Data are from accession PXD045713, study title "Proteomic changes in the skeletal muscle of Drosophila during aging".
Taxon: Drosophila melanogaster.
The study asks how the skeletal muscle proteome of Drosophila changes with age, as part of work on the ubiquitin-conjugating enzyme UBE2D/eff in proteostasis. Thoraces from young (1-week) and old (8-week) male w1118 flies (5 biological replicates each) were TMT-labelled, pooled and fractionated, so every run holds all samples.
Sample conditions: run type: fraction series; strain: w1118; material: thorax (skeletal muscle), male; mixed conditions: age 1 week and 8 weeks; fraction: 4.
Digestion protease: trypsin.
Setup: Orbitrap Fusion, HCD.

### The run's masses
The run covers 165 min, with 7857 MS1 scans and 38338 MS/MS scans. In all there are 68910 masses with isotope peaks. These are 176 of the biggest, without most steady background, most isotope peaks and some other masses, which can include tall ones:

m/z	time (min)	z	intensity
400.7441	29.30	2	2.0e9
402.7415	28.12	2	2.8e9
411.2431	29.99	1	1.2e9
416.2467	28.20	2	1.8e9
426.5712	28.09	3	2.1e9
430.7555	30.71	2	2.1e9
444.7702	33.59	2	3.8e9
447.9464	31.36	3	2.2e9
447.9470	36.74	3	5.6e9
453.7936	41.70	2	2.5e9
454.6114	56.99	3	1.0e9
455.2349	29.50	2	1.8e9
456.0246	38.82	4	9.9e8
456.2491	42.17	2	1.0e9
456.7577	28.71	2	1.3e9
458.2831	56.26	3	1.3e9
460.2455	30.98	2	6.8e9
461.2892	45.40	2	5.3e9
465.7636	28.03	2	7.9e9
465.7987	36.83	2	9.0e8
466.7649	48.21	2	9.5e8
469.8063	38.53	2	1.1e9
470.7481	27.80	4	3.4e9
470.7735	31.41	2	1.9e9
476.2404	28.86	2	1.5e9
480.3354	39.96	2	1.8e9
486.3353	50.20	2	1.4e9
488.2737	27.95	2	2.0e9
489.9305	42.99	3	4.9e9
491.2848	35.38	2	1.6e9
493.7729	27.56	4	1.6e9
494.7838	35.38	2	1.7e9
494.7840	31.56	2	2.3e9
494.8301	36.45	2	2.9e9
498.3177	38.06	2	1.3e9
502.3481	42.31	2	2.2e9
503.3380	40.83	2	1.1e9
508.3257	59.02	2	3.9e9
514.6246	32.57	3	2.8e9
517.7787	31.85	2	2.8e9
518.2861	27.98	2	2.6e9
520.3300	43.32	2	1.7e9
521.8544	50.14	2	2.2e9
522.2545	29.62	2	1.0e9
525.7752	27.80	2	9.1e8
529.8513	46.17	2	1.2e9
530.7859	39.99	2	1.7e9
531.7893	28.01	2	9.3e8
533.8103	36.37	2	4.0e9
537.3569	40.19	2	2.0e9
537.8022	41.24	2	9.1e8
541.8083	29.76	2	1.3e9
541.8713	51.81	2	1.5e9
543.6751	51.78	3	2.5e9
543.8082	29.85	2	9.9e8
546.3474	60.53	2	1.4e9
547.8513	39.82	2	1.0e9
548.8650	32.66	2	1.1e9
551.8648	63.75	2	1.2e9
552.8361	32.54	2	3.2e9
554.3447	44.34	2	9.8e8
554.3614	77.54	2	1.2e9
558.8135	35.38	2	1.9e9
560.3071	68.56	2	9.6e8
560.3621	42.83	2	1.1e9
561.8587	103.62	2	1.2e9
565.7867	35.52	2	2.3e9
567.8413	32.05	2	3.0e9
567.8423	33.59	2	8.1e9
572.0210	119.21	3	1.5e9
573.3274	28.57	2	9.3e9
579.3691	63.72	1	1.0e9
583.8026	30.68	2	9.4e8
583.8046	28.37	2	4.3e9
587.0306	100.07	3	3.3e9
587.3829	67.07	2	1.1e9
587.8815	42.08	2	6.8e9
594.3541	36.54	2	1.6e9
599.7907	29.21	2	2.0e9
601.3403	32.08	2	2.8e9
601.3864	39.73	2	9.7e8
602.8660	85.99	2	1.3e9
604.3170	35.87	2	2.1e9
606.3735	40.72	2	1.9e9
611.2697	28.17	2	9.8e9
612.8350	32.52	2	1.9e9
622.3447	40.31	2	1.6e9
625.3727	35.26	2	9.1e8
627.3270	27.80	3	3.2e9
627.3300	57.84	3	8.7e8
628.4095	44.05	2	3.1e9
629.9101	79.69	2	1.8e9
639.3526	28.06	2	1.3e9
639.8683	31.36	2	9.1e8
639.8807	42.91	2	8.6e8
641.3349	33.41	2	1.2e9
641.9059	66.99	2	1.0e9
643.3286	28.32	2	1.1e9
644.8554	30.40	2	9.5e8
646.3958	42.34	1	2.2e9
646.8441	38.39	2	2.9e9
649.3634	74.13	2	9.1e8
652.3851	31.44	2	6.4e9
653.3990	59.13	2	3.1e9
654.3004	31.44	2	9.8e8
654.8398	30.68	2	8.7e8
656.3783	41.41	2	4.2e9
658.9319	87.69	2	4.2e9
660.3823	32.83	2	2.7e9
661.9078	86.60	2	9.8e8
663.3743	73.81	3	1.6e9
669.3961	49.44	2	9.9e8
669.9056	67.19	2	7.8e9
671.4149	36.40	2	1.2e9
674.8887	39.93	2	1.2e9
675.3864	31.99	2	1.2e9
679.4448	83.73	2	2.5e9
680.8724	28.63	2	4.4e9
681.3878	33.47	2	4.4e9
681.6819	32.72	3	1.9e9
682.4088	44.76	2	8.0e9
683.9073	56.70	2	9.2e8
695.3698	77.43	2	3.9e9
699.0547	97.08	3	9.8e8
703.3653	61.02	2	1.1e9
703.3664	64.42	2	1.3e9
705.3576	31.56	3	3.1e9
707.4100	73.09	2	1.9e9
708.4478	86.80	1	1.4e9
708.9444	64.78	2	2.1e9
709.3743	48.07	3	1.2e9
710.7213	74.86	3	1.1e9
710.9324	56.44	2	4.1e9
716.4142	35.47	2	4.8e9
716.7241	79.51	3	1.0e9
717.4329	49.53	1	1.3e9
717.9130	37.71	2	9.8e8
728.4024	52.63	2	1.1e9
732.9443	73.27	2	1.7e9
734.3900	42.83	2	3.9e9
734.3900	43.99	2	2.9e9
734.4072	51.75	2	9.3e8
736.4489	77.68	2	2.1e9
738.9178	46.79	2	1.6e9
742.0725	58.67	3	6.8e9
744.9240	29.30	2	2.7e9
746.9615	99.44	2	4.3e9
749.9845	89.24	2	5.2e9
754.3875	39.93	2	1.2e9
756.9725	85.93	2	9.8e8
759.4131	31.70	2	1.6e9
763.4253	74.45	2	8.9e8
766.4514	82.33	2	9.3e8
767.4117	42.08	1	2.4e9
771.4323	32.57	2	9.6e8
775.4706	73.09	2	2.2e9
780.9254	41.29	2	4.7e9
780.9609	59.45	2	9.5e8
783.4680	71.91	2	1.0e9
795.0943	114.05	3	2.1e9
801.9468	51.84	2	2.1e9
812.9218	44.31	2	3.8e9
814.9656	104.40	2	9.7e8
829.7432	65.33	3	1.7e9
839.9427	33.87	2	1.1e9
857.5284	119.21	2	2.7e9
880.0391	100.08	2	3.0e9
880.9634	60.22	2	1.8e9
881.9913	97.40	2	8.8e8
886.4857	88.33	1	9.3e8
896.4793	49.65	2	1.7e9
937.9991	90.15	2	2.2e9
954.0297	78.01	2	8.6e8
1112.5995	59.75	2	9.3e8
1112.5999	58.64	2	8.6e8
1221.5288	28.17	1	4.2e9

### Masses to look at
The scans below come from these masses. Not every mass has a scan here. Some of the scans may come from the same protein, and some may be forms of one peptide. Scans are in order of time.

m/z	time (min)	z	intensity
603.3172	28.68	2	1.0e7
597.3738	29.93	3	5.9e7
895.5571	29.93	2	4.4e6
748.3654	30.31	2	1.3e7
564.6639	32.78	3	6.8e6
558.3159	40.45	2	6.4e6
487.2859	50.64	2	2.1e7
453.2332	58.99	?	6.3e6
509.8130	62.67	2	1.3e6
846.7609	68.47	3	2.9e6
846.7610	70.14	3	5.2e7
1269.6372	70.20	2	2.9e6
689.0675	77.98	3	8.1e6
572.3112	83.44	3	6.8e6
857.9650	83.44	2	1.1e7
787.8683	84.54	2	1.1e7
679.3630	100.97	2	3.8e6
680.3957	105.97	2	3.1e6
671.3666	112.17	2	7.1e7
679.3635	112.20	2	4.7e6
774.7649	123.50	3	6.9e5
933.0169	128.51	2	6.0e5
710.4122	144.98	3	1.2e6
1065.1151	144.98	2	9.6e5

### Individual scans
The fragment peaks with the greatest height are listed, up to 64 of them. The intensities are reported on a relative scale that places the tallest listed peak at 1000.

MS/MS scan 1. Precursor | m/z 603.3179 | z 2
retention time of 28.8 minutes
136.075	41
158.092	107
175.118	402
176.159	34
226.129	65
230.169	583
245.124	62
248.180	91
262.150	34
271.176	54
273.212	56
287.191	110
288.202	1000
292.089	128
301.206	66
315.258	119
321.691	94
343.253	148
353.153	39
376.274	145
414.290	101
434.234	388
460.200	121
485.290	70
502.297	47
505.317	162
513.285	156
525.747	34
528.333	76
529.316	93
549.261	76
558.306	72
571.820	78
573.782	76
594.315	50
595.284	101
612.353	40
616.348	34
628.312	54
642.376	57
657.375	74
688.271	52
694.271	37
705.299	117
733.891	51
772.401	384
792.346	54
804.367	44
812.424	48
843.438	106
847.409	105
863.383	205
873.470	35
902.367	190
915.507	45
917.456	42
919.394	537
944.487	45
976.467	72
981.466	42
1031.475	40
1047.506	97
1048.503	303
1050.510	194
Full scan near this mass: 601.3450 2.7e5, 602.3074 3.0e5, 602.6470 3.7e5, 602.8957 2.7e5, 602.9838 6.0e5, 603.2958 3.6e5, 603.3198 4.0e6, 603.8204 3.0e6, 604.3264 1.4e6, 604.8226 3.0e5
Proposed sequence: [TMT6plex]-IANEDATSR, 0.99
From: LD36024p (Dmel\CG6398, Q9VX17)
Fragment matches: 158.09: y1-NH3, 175.12: y1, 230.17: intact tag, 245.12: y2-NH3, 262.15: y2, 315.26: a1, 343.25: b1, 414.29: b2, 434.23: y4, 528.33: b3, 549.26: y5, 594.32: prec-H2O++, 657.38: b4, 772.40: b5, 792.35: y7, 843.44: b6, 863.38: y8, 944.49: b7

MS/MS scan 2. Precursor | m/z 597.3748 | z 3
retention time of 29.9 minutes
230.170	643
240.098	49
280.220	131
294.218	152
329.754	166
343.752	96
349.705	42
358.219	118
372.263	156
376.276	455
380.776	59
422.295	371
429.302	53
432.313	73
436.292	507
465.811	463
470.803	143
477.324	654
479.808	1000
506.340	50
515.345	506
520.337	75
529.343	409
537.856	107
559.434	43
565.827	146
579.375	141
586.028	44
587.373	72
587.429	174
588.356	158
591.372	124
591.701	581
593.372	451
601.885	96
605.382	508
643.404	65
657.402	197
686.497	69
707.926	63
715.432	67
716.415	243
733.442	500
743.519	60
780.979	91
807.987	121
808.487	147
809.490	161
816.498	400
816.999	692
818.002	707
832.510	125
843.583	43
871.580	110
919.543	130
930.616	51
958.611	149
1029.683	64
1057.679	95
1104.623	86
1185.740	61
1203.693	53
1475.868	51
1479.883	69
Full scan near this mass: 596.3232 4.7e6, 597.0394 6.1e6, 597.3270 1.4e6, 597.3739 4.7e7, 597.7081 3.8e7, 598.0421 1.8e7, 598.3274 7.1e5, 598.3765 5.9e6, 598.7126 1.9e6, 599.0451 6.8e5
Proposed sequence: [TMT6plex]-K[TMT6plex]VGQSVQQTK[TMT6plex], 0.99
From: GH20817p (Dmel\CG1648, Q7K2P3)
Fragment matches: 230.17: intact tag, 294.22: b1++, 343.75: b2++, 358.22: y4-H2O++, 372.26: b3++, 376.28: y1, 436.29: b4++, 470.80: b5-H2O++, 477.32: y2, 479.81: b5++, 520.34: b6-H2O++, 529.34: b6++, 559.43: a1, 587.37: y3-H2O, 587.43: b1, 588.36: y3-NH3, 591.37: prec-H2O+++, 591.70: prec-NH3+++, 593.37: b7++, 605.38: y3, 657.40: b8++, 686.50: b2, 707.93: b9++, 715.43: y4-H2O, 716.42: y4-NH3, 733.44: y4, 743.52: b3, 832.51: y5, 843.58: a4, 871.58: b4, 919.54: y6, 930.62: a5, 958.61: b5, 1029.68: a6, 1057.68: b6, 1104.62: y8, 1185.74: b7, 1203.69: y9

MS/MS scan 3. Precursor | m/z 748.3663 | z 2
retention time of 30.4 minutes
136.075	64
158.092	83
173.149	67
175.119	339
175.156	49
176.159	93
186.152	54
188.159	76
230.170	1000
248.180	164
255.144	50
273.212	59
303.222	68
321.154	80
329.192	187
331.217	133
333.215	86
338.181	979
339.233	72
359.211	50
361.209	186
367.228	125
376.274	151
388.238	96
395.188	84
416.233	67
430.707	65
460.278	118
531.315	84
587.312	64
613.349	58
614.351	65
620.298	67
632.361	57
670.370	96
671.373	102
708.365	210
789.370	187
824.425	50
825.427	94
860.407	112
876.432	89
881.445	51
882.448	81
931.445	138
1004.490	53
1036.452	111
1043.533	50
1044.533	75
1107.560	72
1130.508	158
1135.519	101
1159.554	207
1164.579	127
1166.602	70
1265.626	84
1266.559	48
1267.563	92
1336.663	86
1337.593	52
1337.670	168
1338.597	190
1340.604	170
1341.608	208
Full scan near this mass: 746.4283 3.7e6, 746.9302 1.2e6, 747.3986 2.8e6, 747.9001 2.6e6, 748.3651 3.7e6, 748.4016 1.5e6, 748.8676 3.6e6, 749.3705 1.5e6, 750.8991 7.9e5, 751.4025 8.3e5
Proposed sequence: [TMT6plex]-MVATDEQTSER, 0.99
From: Fife, isoform D (Fife, M9PE32)
Fragment matches: 158.09: y1-NH3, 175.12: y1, 230.17: intact tag, 333.22: a1, 361.21: b1, 460.28: b2, 531.32: b3, 614.35: b4-H2O, 620.30: y5, 632.36: b4, 876.43: b6, 1004.49: b7, 1036.45: y9, 1135.52: y10

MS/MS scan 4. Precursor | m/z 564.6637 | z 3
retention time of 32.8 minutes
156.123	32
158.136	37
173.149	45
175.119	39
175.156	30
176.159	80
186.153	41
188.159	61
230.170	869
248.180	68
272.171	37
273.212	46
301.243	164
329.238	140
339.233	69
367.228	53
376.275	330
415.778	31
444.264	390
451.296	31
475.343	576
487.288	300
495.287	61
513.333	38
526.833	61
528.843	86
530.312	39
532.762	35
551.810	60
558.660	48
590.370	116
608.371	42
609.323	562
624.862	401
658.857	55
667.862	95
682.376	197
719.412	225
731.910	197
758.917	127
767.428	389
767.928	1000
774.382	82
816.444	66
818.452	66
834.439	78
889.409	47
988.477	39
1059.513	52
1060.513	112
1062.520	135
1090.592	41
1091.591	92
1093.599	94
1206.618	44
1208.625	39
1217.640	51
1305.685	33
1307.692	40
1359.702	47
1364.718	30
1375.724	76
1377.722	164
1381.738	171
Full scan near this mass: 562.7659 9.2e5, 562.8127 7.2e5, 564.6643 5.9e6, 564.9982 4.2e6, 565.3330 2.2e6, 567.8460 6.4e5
Proposed sequence: [TMT6plex]-VDGK[TMT6plex]DEDVK[TMT6plex], 0.99
From: Cytoplasmic FMR1-interacting protein (Cyfip, Q9VF87)
Fragment matches: 230.17: intact tag, 301.24: a1, 329.24: b1, 376.28: y1, 444.26: b2, 475.34: y2, 487.29: b5++, 530.31: internal DGK[TMT6plex], 551.81: b6++, 558.66: prec-H2O+++, 590.37: y3, 609.32: b7++, 624.86: y7++, 658.86: b8++, 682.38: y8++, 719.41: y4, 834.44: y5, 1217.64: b7

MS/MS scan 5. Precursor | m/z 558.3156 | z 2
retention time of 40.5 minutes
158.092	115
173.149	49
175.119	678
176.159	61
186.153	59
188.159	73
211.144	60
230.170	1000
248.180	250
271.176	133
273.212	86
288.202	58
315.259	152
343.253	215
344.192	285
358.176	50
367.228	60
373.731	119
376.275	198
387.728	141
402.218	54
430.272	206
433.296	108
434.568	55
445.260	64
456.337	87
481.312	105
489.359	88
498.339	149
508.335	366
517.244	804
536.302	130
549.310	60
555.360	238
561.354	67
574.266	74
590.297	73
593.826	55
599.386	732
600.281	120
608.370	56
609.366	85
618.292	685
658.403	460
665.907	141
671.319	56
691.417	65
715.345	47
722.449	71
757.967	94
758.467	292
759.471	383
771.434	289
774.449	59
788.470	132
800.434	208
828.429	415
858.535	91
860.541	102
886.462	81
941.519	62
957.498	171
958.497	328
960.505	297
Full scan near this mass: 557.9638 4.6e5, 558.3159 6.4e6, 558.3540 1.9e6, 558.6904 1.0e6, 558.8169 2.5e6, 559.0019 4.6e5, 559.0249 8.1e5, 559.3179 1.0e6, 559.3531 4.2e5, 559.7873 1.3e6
Proposed sequence: [TMT6plex]-DGDTPLLR, 0.99
From: Ankyrin repeat-rich membrane spanning, isoform P (Arms, Q9W2I0)
Fragment matches: 158.09: y1-NH3, 175.12: y1, 230.17: intact tag, 271.18: y2-NH3, 288.20: y2, 402.22: b2, 481.31: y4-NH3, 498.34: y4, 517.24: b3, 549.31: prec-H2O++, 590.30: a4, 599.39: y5, 600.28: b4-H2O, 618.29: b4, 715.35: b5, 771.43: y7, 800.43: a6, 828.43: b6, 941.52: b7

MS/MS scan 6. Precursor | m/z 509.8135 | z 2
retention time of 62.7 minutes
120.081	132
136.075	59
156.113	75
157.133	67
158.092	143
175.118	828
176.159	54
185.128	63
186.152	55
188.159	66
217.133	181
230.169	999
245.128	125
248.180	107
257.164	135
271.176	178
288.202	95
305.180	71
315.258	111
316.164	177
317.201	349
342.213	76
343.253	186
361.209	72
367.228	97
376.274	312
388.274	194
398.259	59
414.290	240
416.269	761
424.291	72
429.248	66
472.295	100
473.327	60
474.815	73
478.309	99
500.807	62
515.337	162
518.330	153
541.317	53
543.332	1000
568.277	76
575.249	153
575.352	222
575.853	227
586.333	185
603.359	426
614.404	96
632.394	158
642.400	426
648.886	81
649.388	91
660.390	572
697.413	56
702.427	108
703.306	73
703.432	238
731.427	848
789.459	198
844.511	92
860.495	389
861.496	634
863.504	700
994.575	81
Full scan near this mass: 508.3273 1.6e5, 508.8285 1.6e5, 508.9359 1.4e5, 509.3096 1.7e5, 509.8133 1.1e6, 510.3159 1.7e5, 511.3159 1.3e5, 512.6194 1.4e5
Proposed sequence: [TMT6plex]-SVPFAIR, 0.98
From: SAM50-like protein CG7639 (CG7639, Q9V784)
Fragment matches: 120.08: imm F, 158.09: y1-NH3, 175.12: y1, 230.17: intact tag, 271.18: y2-NH3, 288.20: y2, 316.16: internal PFA, 317.20: b1, 342.21: y3-NH3, 388.27: a2, 398.26: b2-H2O, 416.27: b2, 429.25: internal PFAI, 500.81: prec-H2O++, 586.33: y5-NH3, 603.36: y5, 632.39: a4, 660.39: b4, 702.43: y6, 703.43: a5, 731.43: b5, 844.51: b6

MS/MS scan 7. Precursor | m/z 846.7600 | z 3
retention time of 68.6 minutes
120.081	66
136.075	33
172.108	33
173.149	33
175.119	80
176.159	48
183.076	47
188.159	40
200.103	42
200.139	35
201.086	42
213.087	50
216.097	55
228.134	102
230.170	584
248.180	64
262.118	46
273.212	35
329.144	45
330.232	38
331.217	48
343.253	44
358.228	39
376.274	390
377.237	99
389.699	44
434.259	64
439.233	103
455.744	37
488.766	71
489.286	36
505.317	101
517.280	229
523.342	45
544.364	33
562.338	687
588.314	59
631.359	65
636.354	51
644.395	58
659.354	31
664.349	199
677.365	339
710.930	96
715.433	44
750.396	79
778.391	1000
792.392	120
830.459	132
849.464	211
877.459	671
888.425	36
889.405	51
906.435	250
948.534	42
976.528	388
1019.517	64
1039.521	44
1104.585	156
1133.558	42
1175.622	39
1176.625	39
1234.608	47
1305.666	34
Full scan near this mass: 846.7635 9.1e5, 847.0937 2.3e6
Proposed sequence: [TMT6plex]-TGEFNVVQAETNINDDGEK[TMT6plex], 0.99
From: GEO09167p1 (Nph, Q9VAC4)
Fragment matches: 120.08: imm F, 172.11: internal QA-CO, 183.08: internal AE-H2O, 200.10: internal QA, 200.14: internal VQ-CO, 201.09: internal AE, 216.10: internal TN, 228.13: internal VQ, 230.17: intact tag, 262.12: internal FN, 329.14: internal QAE, 331.22: b1, 376.27: y1, 489.29: a3, 505.32: y2, 517.28: b3, 562.34: y3, 636.35: a4, 659.35: y4-H2O, 664.35: b4, 677.37: y4, 750.40: a5, 778.39: b5, 792.39: y5, 849.46: a6, 877.46: b6, 888.43: y6-H2O, 889.41: y6-NH3, 906.44: y6, 948.53: a7, 976.53: b7, 1019.52: y7, 1104.59: b8, 1133.56: y8, 1175.62: b9, 1176.63: b9 13C, 1234.61: y9

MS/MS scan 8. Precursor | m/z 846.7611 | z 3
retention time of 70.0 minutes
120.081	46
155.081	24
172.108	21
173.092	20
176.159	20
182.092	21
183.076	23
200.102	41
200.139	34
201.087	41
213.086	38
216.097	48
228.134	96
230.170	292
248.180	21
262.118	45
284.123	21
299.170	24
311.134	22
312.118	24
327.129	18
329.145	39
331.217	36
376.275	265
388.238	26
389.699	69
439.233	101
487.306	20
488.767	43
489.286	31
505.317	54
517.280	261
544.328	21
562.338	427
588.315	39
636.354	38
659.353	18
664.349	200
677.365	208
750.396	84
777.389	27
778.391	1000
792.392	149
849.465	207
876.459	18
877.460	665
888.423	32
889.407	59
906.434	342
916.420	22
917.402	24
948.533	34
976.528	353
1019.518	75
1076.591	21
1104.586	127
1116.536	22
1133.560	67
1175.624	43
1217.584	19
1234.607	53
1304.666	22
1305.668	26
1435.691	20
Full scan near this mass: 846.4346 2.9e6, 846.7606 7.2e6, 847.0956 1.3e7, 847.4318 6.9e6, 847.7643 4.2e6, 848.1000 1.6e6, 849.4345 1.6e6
The same precursor as scan 7. The peaks in common include that scan's y2, y3, y4, y5, y6, y7, y8 and y9.
Proposed sequence: [TMT6plex]-TGEFNVVQAETNINDDGEK[TMT6plex], 0.99
From: GEO09167p1 (Nph, Q9VAC4)
Fragment matches: 120.08: imm F, 172.11: internal QA-CO, 173.09: internal AE-CO, 183.08: internal AE-H2O, 200.10: internal QA, 200.14: internal VQ-CO, 201.09: internal AE, 216.10: internal TN, 228.13: internal VQ, 230.17: intact tag, 262.12: internal FN, 299.17: internal VQA, 311.13: internal QAE-H2O, 329.15: internal QAE, 331.22: b1, 376.28: y1, 388.24: b2, 487.31: y2-H2O, 489.29: a3, 505.32: y2, 517.28: b3, 544.33: y3-H2O, 562.34: y3, 636.35: a4, 659.35: y4-H2O, 664.35: b4, 677.37: y4, 750.40: a5, 778.39: b5, 792.39: y5, 849.47: a6, 877.46: b6, 888.42: y6-H2O, 889.41: y6-NH3, 906.43: y6, 948.53: a7, 976.53: b7, 1019.52: y7, 1076.59: a8, 1104.59: b8, 1116.54: y8-NH3, 1133.56: y8, 1175.62: b9, 1217.58: y9-NH3, 1234.61: y9, 1304.67: b10, 1305.67: b10 13C

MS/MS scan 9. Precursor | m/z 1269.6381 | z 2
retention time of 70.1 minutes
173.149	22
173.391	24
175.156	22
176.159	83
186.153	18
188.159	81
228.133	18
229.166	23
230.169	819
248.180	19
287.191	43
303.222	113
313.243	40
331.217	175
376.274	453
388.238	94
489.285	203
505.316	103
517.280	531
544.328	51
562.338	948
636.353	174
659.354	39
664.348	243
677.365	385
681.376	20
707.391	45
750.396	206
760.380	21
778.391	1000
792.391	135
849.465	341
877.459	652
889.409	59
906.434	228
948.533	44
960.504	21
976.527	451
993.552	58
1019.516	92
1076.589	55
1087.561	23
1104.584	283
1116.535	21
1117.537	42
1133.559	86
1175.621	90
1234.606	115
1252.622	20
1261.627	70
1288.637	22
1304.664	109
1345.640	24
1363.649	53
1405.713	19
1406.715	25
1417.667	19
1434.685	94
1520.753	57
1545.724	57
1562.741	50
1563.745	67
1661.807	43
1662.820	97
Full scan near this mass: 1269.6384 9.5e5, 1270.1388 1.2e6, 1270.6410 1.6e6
Same neutral mass as scan 8, in a different charge state and at about the same time. The peaks in common include that scan's y2, y3, y4, y5, y6, y7, y8 and y9.
Proposed sequence: [TMT6plex]-TGEFNVVQAETNINDDGEK[TMT6plex], 0.99
From: GEO09167p1 (Nph, Q9VAC4)
Fragment matches: 228.13: internal VQ, 230.17: intact tag, 303.22: a1, 331.22: b1, 376.27: y1, 388.24: b2, 489.29: a3, 505.32: y2, 517.28: b3, 544.33: y3-H2O, 562.34: y3, 636.35: a4, 659.35: y4-H2O, 664.35: b4, 677.37: y4, 750.40: a5, 760.38: b5-H2O, 778.39: b5, 792.39: y5, 849.47: a6, 877.46: b6, 889.41: y6-NH3, 906.43: y6, 948.53: a7, 976.53: b7, 1019.52: y7, 1076.59: a8, 1087.56: b8-NH3, 1104.58: b8, 1116.54: y8-NH3, 1133.56: y8, 1175.62: b9, 1234.61: y9, 1304.66: b10, 1345.64: y10-H2O, 1363.65: y10, 1405.71: b11, 1406.72: b11 13C, 1417.67: y11-NH3, 1434.69: y11, 1545.72: y12-NH3, 1562.74: y12, 1563.75: y12 13C, 1661.81: y13

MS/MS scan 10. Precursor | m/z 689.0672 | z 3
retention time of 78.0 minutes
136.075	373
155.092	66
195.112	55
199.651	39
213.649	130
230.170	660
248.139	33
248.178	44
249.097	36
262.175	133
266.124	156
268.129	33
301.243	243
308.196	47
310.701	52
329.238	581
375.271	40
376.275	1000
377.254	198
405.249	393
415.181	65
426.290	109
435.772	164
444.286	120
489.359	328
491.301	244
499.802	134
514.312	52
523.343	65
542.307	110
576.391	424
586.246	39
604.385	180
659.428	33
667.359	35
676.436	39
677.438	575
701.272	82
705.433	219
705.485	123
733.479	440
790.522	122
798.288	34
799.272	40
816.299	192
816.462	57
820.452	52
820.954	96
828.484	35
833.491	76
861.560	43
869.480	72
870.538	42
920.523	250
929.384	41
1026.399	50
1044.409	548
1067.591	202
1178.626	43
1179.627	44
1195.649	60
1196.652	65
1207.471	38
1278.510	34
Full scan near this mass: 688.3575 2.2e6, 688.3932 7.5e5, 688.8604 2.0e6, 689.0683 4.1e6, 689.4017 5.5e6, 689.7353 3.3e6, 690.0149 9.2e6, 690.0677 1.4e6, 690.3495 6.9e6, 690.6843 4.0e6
Proposed sequence: [TMT6plex]-VPPPIHQFSQTLDK[TMT6plex], 0.99
From: Large ribosomal subunit protein eL8 (RpL7A, P46223)
Fragment matches: 195.11: internal PP, 230.17: intact tag, 266.12: internal HQ, 301.24: a1, 308.20: internal PPI, 329.24: b1, 376.28: y1, 405.25: internal PPPI, 426.29: b2, 435.77: b6++, 491.30: y2, 499.80: b7++, 523.34: b3, 542.31: internal PPPIH, 604.39: y3, 705.43: y4, 705.49: a5, 733.48: b5, 816.46: y5-NH3, 820.45: y12++, 820.95: y12++ 13C, 833.49: y5, 870.54: b6, 920.52: y6, 1067.59: y7, 1178.63: y8-NH3, 1179.63: y8-NH3 13C, 1195.65: y8, 1196.65: y8 13C

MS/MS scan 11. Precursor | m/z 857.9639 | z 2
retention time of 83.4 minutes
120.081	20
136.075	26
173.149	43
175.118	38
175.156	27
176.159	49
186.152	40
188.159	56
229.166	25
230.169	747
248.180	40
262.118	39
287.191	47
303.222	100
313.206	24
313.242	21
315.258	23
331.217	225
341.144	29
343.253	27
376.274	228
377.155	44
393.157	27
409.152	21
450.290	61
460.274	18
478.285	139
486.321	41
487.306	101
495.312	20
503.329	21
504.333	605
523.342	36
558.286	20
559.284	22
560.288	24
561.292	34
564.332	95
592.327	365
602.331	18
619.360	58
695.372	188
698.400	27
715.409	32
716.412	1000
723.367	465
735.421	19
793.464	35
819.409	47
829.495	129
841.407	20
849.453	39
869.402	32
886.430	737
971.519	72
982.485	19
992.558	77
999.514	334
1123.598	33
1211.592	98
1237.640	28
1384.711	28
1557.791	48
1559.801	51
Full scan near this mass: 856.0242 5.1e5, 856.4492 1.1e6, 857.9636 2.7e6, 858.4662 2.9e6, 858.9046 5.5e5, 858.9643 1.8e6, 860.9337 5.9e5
Proposed sequence: [TMT6plex]-TFNMYIPDQK[TMT6plex], 0.99
From: NADH dehydrogenase [ubiquinone] 1 alpha subcomplex assembly factor 4 (NdufAF4, Q9VH39)
Fragment matches: 120.08: imm F, 136.08: imm Y, 230.17: intact tag, 262.12: internal FN, 303.22: a1, 331.22: b1, 341.14: internal PDQ, 376.27: y1, 393.16: internal FNM, 409.15: internal NMY, 450.29: a2, 460.27: b2-H2O, 478.29: b2, 486.32: y2-H2O, 487.31: y2-NH3, 504.33: y2, 564.33: a3, 592.33: b3, 602.33: y3-NH3, 619.36: y3, 695.37: a4, 698.40: y4-H2O, 716.41: y4, 723.37: b4, 829.50: y5, 849.45: prec-NH3++, 869.40: b5-NH3, 886.43: b5, 971.52: a6, 982.49: b6-NH3, 992.56: y6, 999.51: b6, 1123.60: y7, 1211.59: b8, 1237.64: y8, 1384.71: y9

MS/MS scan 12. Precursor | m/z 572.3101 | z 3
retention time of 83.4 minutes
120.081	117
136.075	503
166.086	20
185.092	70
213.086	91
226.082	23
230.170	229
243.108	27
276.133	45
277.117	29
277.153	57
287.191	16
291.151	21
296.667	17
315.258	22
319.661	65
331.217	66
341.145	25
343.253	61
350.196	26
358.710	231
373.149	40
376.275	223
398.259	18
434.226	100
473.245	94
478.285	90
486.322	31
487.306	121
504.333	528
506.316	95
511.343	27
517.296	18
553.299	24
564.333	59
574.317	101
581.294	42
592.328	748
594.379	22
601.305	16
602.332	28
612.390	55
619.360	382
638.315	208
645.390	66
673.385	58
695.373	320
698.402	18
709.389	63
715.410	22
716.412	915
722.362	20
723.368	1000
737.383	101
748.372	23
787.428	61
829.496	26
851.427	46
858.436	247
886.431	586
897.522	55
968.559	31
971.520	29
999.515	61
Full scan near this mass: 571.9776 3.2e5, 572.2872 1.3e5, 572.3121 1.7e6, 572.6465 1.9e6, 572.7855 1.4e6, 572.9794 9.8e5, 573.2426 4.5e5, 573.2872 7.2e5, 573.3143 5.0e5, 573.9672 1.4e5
The same neutral mass as scan 11, at another charge and at about the same time. Shared peaks include that scan's b4, b5, b6, y1, y2, y3, y4 and y5.
Proposed sequence: [TMT6plex]-TFNMYIPDQK[TMT6plex], 0.99
From: NADH dehydrogenase [ubiquinone] 1 alpha subcomplex assembly factor 4 (NdufAF4, Q9VH39)
Fragment matches: 120.08: imm F, 136.08: imm Y, 185.09: internal PD-CO, 213.09: internal PD, 230.17: intact tag, 277.15: internal YI, 331.22: b1, 341.15: internal PDQ, 350.20: y4-NH3++, 358.71: y4++, 376.28: y1, 478.29: b2, 486.32: y2-H2O, 487.31: y2-NH3, 504.33: y2, 553.30: y7-H2O++, 564.33: a3, 574.32: b3-H2O, 592.33: b3, 602.33: y3-NH3, 619.36: y3, 695.37: a4, 698.40: y4-H2O, 716.41: y4, 723.37: b4, 829.50: y5, 858.44: a5, 886.43: b5, 971.52: a6, 999.52: b6

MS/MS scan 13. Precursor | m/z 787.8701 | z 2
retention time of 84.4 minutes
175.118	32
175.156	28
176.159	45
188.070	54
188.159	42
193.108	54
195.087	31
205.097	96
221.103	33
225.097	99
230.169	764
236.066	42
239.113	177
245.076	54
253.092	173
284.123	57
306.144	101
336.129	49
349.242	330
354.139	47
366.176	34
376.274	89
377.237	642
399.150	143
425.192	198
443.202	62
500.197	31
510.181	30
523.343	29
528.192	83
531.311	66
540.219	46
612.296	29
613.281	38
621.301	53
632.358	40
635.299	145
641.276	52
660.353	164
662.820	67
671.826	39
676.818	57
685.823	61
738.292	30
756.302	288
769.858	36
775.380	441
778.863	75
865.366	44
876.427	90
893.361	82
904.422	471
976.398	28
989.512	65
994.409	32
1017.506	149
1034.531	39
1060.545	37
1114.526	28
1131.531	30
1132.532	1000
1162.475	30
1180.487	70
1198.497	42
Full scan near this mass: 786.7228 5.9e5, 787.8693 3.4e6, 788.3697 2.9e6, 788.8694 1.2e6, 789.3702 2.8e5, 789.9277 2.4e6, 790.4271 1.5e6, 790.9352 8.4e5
Proposed sequence: [TMT6plex]-FPGEDELDHTW, 0.99
From: GEO08281p1 (Dmel\CG8066, Q9VFI3)
Fragment matches: 205.10: y1, 221.10: internal HT-H2O, 225.10: internal DH-CO, 230.17: intact tag, 239.11: internal HT, 245.08: internal ED, 253.09: internal DH, 284.12: internal PGE, 306.14: y2, 336.13: internal DHT-H2O, 349.24: a1, 354.14: internal DHT, 366.18: internal LDH, 377.24: b1, 399.15: internal PGED, 425.19: y3-H2O, 443.20: y3, 528.19: internal PGEDE, 531.31: b3, 540.22: y4-H2O, 632.36: a4, 635.30: b9++, 641.28: internal PGEDEL, 660.35: b4, 676.82: b10-H2O++, 685.82: b10++, 775.38: b5, 778.86: prec-H2O++, 876.43: a6, 904.42: b6, 989.51: a7, 1017.51: b7, 1114.53: b8-H2O, 1132.53: b8, 1180.49: y10-H2O, 1198.50: y10

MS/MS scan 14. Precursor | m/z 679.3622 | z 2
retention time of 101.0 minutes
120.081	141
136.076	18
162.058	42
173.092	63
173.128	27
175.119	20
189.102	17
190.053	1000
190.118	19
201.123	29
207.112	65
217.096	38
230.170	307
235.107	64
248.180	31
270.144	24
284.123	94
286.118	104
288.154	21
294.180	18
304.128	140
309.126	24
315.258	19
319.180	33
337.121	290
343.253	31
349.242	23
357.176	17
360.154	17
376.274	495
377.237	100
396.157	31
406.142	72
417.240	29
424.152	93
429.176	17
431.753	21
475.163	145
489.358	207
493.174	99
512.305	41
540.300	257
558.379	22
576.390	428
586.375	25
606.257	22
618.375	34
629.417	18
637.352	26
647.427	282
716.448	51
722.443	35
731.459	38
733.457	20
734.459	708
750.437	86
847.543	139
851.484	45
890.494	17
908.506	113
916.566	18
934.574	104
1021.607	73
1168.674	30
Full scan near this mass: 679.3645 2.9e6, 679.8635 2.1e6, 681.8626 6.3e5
Proposed sequence: [Acetyl]-M[Oxidation]FSSISASLK[TMT6plex], 0.99
From: GH20817p (Dmel\CG1648, Q7K2P3)
Fragment matches: 120.08: imm F, 162.06: a1, 173.13: internal SI-CO, 190.05: b1, 201.12: internal SI, 207.11: internal FS-CO, 217.10: internal FS-H2O, 230.17: intact tag, 235.11: internal FS, 270.14: internal SSI-H2O, 288.15: internal SSI, 309.13: a2, 337.12: b2, 360.15: b3-CH4SO, 376.27: y1, 396.16: a3, 406.14: b3-H2O, 424.15: b3, 489.36: y2, 493.17: b4-H2O, 558.38: y3-H2O, 576.39: y3, 606.26: b5-H2O, 629.42: y4-H2O, 647.43: y4, 716.45: y5-H2O, 734.46: y5, 847.54: y6, 916.57: y7-H2O, 934.57: y7, 1021.61: y8, 1168.67: y9

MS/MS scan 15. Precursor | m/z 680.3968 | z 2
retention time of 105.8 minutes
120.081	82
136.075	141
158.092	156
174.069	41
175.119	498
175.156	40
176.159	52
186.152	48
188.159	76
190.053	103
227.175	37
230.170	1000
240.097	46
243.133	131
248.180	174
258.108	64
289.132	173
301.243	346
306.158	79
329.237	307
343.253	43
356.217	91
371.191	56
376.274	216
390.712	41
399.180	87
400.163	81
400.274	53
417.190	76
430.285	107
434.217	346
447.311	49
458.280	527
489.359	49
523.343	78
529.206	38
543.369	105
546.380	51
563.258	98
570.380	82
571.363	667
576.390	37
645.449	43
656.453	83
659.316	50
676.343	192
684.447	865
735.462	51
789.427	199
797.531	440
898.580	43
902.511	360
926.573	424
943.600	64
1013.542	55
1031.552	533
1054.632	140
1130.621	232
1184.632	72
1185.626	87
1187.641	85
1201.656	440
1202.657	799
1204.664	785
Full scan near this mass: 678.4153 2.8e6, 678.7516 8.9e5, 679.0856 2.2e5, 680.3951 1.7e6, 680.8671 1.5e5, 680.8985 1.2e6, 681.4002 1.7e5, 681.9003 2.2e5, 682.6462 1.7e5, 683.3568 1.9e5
Proposed sequence: [TMT6plex]-VELILEQMR, 0.99
From: GH11341p (Rpn5, Q9V3Z4)
Fragment matches: 158.09: y1-NH3, 175.12: y1, 227.18: internal LI, 230.17: intact tag, 240.10: internal EQ-H2O, 243.13: internal EL, 258.11: internal EQ, 289.13: y2-NH3, 301.24: a1, 306.16: y2, 329.24: b1, 356.22: internal ELI, 371.19: internal LEQ, 417.19: y3-NH3, 430.29: a2, 434.22: y3, 458.28: b2, 543.37: a3, 563.26: y4, 571.36: b3, 656.45: a4, 659.32: y5-NH3, 676.34: y5, 684.45: b4, 789.43: y6, 797.53: b5, 898.58: a6, 902.51: y7, 926.57: b6, 1013.54: y8-H2O, 1031.55: y8, 1054.63: b7

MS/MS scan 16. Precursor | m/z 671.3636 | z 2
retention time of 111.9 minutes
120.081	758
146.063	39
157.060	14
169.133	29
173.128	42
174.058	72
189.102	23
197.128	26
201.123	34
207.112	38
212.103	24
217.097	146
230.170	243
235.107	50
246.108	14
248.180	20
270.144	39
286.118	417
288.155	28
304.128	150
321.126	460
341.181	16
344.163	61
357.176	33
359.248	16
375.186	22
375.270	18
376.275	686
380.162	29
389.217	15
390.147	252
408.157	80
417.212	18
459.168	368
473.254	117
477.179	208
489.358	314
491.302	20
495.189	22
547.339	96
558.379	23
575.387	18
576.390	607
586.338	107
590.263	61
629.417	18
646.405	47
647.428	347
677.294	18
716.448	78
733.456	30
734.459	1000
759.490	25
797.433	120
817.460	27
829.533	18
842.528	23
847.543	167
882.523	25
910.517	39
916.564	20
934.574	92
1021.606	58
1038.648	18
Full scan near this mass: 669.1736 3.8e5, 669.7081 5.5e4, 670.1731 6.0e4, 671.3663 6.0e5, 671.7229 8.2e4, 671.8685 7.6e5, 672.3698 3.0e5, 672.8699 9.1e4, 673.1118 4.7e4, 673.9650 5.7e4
Relative to scan 14, the neutral mass is about 16.00 Da lighter. The peaks in common include scan 14's y1, y2, y3, y4, y5, y6, y7 and y8. Shifted by that mass: scan 14's b1 to 174.06, b2 to 321.13, b3 to 408.16.
Proposed sequence: [Acetyl]-MFSSISASLK[TMT6plex], 0.99
From: GH20817p (Dmel\CG1648, Q7K2P3)
Fragment matches: 120.08: imm F, 146.06: a1, 173.13: internal SI-CO, 174.06: b1, 201.12: internal SI, 207.11: internal FS-CO, 217.10: internal FS-H2O, 230.17: intact tag, 235.11: internal FS, 246.11: internal SAS, 270.14: internal SSI-H2O, 288.16: internal SSI, 321.13: b2, 359.25: y1-NH3, 375.19: internal SSIS, 376.28: y1, 380.16: a3, 390.15: b3-H2O, 408.16: b3, 477.18: b4-H2O, 489.36: y2, 495.19: b4, 558.38: y3-H2O, 576.39: y3, 590.26: b5-H2O, 629.42: y4-H2O, 647.43: y4, 677.29: b6-H2O, 716.45: y5-H2O, 734.46: y5, 829.53: y6-H2O, 847.54: y6, 916.56: y7-H2O, 934.57: y7, 1021.61: y8

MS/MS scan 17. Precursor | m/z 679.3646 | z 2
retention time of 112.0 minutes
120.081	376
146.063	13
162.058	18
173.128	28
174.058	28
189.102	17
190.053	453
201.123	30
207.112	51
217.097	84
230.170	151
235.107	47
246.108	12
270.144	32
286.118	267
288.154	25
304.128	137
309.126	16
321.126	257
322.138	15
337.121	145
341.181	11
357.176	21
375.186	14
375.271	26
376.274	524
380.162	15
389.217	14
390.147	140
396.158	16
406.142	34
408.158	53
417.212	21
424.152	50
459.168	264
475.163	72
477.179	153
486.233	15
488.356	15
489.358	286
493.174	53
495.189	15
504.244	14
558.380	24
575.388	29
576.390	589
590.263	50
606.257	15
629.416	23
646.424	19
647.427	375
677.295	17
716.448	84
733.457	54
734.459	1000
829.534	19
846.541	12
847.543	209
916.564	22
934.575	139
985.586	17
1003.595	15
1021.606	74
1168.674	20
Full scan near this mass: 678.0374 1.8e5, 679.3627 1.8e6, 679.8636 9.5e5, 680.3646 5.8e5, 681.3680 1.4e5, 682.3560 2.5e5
The same precursor as scan 14, but 11 min later. Shared peaks include that scan's y2, y3, y4, y5, y6, y7, y8 and y9.
Proposed sequence: [Acetyl]-M[Oxidation]FSSISASLK[TMT6plex], 0.99
From: GH20817p (Dmel\CG1648, Q7K2P3)
Fragment matches: 120.08: imm F, 162.06: a1, 173.13: internal SI-CO, 190.05: b1, 201.12: internal SI, 207.11: internal FS-CO, 217.10: internal FS-H2O, 230.17: intact tag, 235.11: internal FS, 246.11: internal SAS, 270.14: internal SSI-H2O, 288.15: internal SSI, 304.13: internal FSS-H2O, 309.13: a2, 322.14: internal FSS, 337.12: b2, 375.19: internal SSIS, 376.27: y1, 396.16: a3, 406.14: b3-H2O, 424.15: b3, 489.36: y2, 493.17: b4-H2O, 558.38: y3-H2O, 576.39: y3, 606.26: b5-H2O, 629.42: y4-H2O, 647.43: y4, 716.45: y5-H2O, 734.46: y5, 829.53: y6-H2O, 847.54: y6, 916.56: y7-H2O, 934.58: y7, 1003.60: y8-H2O, 1021.61: y8, 1168.67: y9

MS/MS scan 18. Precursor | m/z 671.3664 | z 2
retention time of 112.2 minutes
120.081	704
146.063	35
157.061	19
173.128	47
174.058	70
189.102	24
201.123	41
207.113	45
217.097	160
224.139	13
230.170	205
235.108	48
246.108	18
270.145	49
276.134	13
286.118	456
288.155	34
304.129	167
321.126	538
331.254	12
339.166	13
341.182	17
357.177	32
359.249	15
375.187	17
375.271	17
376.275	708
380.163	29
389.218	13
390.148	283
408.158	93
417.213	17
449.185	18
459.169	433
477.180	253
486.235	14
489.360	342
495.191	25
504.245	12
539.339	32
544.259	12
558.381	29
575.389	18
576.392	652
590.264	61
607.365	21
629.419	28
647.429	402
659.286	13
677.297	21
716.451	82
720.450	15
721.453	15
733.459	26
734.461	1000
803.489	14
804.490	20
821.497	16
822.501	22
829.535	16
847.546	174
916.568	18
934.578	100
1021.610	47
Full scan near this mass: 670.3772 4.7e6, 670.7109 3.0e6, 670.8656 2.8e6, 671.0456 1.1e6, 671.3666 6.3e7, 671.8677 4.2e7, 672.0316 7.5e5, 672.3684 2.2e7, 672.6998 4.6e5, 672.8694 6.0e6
Same precursor as scan 16 and at about the same time. Shared peaks include that scan's y1, y2, y3, y4, y5, y6, y7 and y8.
Proposed sequence: [Acetyl]-MFSSISASLK[TMT6plex], 0.99
From: GH20817p (Dmel\CG1648, Q7K2P3)
Fragment matches: 120.08: imm F, 146.06: a1, 173.13: internal SI-CO, 174.06: b1, 201.12: internal SI, 207.11: internal FS-CO, 217.10: internal FS-H2O, 230.17: intact tag, 235.11: internal FS, 246.11: internal SAS, 270.15: internal SSI-H2O, 288.16: internal SSI, 321.13: b2, 359.25: y1-NH3, 375.19: internal SSIS, 376.28: y1, 380.16: a3, 390.15: b3-H2O, 408.16: b3, 477.18: b4-H2O, 489.36: y2, 495.19: b4, 558.38: y3-H2O, 576.39: y3, 590.26: b5-H2O, 629.42: y4-H2O, 647.43: y4, 677.30: b6-H2O, 716.45: y5-H2O, 734.46: y5, 829.54: y6-H2O, 847.55: y6, 916.57: y7-H2O, 934.58: y7, 1021.61: y8

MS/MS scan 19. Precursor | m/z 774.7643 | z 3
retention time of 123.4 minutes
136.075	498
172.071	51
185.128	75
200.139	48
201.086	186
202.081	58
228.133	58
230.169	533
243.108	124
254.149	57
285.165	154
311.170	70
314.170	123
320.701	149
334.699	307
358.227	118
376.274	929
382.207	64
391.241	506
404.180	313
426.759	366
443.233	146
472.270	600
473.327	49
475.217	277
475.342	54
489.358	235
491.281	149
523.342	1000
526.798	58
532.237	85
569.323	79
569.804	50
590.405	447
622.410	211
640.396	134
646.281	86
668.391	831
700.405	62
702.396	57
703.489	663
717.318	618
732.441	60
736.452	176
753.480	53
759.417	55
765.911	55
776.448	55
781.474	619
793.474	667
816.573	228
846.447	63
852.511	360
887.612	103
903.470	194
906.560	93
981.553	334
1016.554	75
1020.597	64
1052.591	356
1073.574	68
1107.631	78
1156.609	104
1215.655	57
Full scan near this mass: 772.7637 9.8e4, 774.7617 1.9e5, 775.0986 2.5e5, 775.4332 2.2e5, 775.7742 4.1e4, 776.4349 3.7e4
Proposed sequence: [TMT6plex]-QNPVLAEAYSNLGNVFK[TMT6plex], 0.99
From: UDP-N-acetylglucosamine--peptide N-acetylglucosaminyltransferase 110 kDa subunit (sxc, Q7KJA9)
Fragment matches: 136.08: imm Y, 172.07: internal GN, 185.13: internal LA, 200.14: internal NL-CO, 201.09: internal AE, 202.08: internal SN, 228.13: internal NL, 230.17: intact tag, 311.17: internal NPV, 314.17: internal LAE, 358.23: b1, 376.27: y1, 472.27: b2, 523.34: y2, 569.32: b3, 622.41: y3, 640.40: a4, 668.39: b4, 736.45: y4, 753.48: a5, 776.45: y5-NH3, 781.47: b5, 793.47: y5, 852.51: b6, 906.56: y6, 981.55: b7, 1020.60: y7, 1052.59: b8, 1107.63: y8, 1215.66: b9

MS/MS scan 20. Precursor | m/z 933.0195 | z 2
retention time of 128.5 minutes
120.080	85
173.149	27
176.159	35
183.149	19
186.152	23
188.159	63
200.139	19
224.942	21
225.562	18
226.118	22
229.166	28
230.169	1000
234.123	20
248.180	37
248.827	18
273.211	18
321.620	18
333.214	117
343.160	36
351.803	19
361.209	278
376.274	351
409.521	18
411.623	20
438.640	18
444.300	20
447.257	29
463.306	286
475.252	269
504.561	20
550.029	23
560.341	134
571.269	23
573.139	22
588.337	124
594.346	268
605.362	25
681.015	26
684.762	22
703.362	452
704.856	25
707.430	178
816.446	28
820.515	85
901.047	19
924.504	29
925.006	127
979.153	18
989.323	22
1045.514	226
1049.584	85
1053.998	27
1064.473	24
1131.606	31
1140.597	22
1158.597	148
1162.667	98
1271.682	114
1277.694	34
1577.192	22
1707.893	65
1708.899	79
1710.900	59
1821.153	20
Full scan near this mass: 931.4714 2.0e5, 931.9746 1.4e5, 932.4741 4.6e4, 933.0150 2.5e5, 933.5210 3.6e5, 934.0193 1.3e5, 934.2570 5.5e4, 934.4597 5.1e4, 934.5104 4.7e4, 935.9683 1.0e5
Proposed sequence: [TMT6plex]-MNIDLDNLLMSK[TMT6plex], 0.99
From: LqfR-L (LqfR, I6QP77)
Fragment matches: 230.17: intact tag, 333.21: a1, 343.16: internal NID, 361.21: b1, 376.27: y1, 447.26: a2, 463.31: y2, 475.25: b2, 560.34: a3, 588.34: b3, 594.35: y3, 703.36: b4, 707.43: y4, 816.45: b5, 820.52: y5, 924.50: prec-NH3++, 1045.51: b7, 1049.58: y7, 1140.60: b8-H2O, 1158.60: b8, 1162.67: y8, 1271.68: b9, 1277.69: y9

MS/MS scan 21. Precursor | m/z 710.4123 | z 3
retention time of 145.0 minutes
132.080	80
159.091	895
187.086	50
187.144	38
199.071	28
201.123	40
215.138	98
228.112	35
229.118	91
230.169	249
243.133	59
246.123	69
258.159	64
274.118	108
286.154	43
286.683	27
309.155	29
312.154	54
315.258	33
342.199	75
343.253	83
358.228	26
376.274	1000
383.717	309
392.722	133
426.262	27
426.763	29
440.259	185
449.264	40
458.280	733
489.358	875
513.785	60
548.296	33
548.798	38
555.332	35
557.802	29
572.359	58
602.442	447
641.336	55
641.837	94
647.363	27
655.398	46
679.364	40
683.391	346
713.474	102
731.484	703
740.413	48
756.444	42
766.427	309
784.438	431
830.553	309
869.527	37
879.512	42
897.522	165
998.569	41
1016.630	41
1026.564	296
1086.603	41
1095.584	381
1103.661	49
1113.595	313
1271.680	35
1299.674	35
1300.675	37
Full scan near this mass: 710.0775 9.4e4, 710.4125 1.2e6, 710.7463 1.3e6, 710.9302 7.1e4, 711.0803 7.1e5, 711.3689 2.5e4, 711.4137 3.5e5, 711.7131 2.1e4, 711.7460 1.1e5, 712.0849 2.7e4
Proposed sequence: [TMT6plex]-IDPQTLESWVEILK[TMT6plex], 0.99
From: UDP-N-acetylglucosamine--peptide N-acetylglucosaminyltransferase 110 kDa subunit (sxc, Q7KJA9)
Fragment matches: 159.09: imm W, 187.14: internal TL-CO, 201.12: internal VE-CO, 215.14: internal TL, 229.12: internal VE, 230.17: intact tag, 243.13: internal LE, 246.12: internal SW-CO, 258.16: internal WV-CO, 274.12: internal SW, 286.15: internal WV, 315.26: a1, 342.20: internal VEI, 343.25: b1, 376.27: y1, 458.28: b2, 489.36: y2, 555.33: b3, 602.44: y3, 655.40: a4, 683.39: b4, 713.47: y4-H2O, 731.48: y4, 756.44: a5, 766.43: b5-H2O, 784.44: b5, 830.55: y5, 869.53: a6, 879.51: b6-H2O, 897.52: b6, 998.57: a7, 1016.63: y6, 1026.56: b7, 1095.58: b8-H2O, 1103.66: y7, 1113.60: b8, 1271.68: a9, 1299.67: b9, 1300.68: b9 13C

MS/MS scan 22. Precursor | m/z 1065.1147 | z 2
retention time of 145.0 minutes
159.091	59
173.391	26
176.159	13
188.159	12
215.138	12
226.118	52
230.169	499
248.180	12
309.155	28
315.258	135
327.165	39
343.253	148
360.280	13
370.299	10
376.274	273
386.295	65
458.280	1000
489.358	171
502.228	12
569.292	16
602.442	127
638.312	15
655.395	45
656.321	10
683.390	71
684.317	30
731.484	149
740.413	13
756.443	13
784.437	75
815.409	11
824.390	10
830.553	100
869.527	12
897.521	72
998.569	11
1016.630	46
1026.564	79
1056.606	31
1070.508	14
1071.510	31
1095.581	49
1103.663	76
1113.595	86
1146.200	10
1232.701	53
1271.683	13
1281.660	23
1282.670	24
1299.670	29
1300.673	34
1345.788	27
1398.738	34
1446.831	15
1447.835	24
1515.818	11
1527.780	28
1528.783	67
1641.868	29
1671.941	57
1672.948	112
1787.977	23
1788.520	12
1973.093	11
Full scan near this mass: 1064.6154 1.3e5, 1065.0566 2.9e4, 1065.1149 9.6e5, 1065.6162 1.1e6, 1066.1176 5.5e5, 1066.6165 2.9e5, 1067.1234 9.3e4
The same neutral mass as scan 21, in a different charge state and at about the same time. Shared peaks include scan 21's b9, y1, y2, y3, y4, y5, y6 and y7.
Proposed sequence: [TMT6plex]-IDPQTLESWVEILK[TMT6plex], 0.99
From: UDP-N-acetylglucosamine--peptide N-acetylglucosaminyltransferase 110 kDa subunit (sxc, Q7KJA9)
Fragment matches: 159.09: imm W, 215.14: internal TL, 226.12: internal PQ, 230.17: intact tag, 309.16: internal PQT-H2O, 315.26: a1, 327.17: internal PQT, 343.25: b1, 376.27: y1, 458.28: b2, 489.36: y2, 502.23: internal ESWV, 569.29: internal PQTLE, 602.44: y3, 655.40: a4, 656.32: internal PQTLES, 683.39: b4, 731.48: y4, 756.44: a5, 784.44: b5, 830.55: y5, 869.53: a6, 897.52: b6, 998.57: a7, 1016.63: y6, 1026.56: b7, 1056.61: prec-NH3++, 1095.58: b8-H2O, 1103.66: y7, 1113.60: b8, 1232.70: y8, 1271.68: a9, 1281.66: b9-H2O, 1282.67: b9-H2O 13C, 1299.67: b9, 1300.67: b9 13C, 1345.79: y9, 1398.74: b10, 1446.83: y10, 1447.84: y10 13C, 1527.78: b11, 1671.94: y12, 1672.95: y12 13C

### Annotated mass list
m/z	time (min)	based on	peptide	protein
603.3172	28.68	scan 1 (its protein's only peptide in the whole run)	[TMT6plex]-IANEDATSR	LD36024p (Q9VX17) (rests on one peptide)
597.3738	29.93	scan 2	[TMT6plex]-K[TMT6plex]VGQSVQQTK[TMT6plex]	GH20817p (Q7K2P3)
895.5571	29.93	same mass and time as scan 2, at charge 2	[TMT6plex]-K[TMT6plex]VGQSVQQTK[TMT6plex]	GH20817p (Q7K2P3)
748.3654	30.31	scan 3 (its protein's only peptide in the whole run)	[TMT6plex]-MVATDEQTSER	Fife (rests on one peptide)
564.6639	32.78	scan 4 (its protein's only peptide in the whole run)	[TMT6plex]-VDGK[TMT6plex]DEDVK[TMT6plex]	Cyfip (rests on one peptide)
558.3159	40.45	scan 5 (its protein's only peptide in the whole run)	[TMT6plex]-DGDTPLLR	Arms (rests on one peptide)
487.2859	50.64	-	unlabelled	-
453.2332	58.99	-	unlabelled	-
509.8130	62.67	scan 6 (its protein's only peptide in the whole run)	[TMT6plex]-SVPFAIR	CG7639 (rests on one peptide)
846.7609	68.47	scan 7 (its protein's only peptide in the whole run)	[TMT6plex]-TGEFNVVQAETNINDDGEK[TMT6plex]	Nph (rests on one peptide)
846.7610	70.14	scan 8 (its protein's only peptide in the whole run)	[TMT6plex]-TGEFNVVQAETNINDDGEK[TMT6plex]	Nph (rests on one peptide)
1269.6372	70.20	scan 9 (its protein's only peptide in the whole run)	[TMT6plex]-TGEFNVVQAETNINDDGEK[TMT6plex]	Nph (rests on one peptide)
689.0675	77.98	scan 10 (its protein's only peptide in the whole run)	[TMT6plex]-VPPPIHQFSQTLDK[TMT6plex]	RpL7A (rests on one peptide)
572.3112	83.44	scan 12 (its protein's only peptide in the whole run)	[TMT6plex]-TFNMYIPDQK[TMT6plex]	NdufAF4 (rests on one peptide)
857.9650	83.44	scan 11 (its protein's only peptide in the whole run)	[TMT6plex]-TFNMYIPDQK[TMT6plex]	NdufAF4 (rests on one peptide)
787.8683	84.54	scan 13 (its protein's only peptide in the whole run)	[TMT6plex]-FPGEDELDHTW	GEO08281p1 (Q9VFI3) (rests on one peptide)
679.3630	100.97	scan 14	[Acetyl]-M[Oxidation]FSSISASLK[TMT6plex]	GH20817p (Q7K2P3)
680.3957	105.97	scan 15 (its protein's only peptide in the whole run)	[TMT6plex]-VELILEQMR	Rpn5 (rests on one peptide)
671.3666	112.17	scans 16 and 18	[Acetyl]-MFSSISASLK[TMT6plex]	GH20817p (Q7K2P3)
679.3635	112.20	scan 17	[Acetyl]-M[Oxidation]FSSISASLK[TMT6plex]	GH20817p (Q7K2P3)
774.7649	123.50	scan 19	[TMT6plex]-QNPVLAEAYSNLGNVFK[TMT6plex]	sxc
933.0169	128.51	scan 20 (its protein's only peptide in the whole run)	[TMT6plex]-MNIDLDNLLMSK[TMT6plex]	LqfR (rests on one peptide)
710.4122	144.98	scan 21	[TMT6plex]-IDPQTLESWVEILK[TMT6plex]	sxc
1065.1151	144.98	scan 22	[TMT6plex]-IDPQTLESWVEILK[TMT6plex]	sxc

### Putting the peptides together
- Scans 2, 14, 16, 17 and 18: 2 peptides of GH20817p (Dmel\CG1648, Q7K2P3). These scans cover residues 1-10 and 48-57 of its 230 residues.
- Scans 19, 21 and 22: 2 peptides of UDP-N-acetylglucosamine--peptide N-acetylglucosaminyltransferase 110 kDa subunit (sxc, Q7KJA9). These scans cover residues 113-129 and 873-886 of its 1059 residues.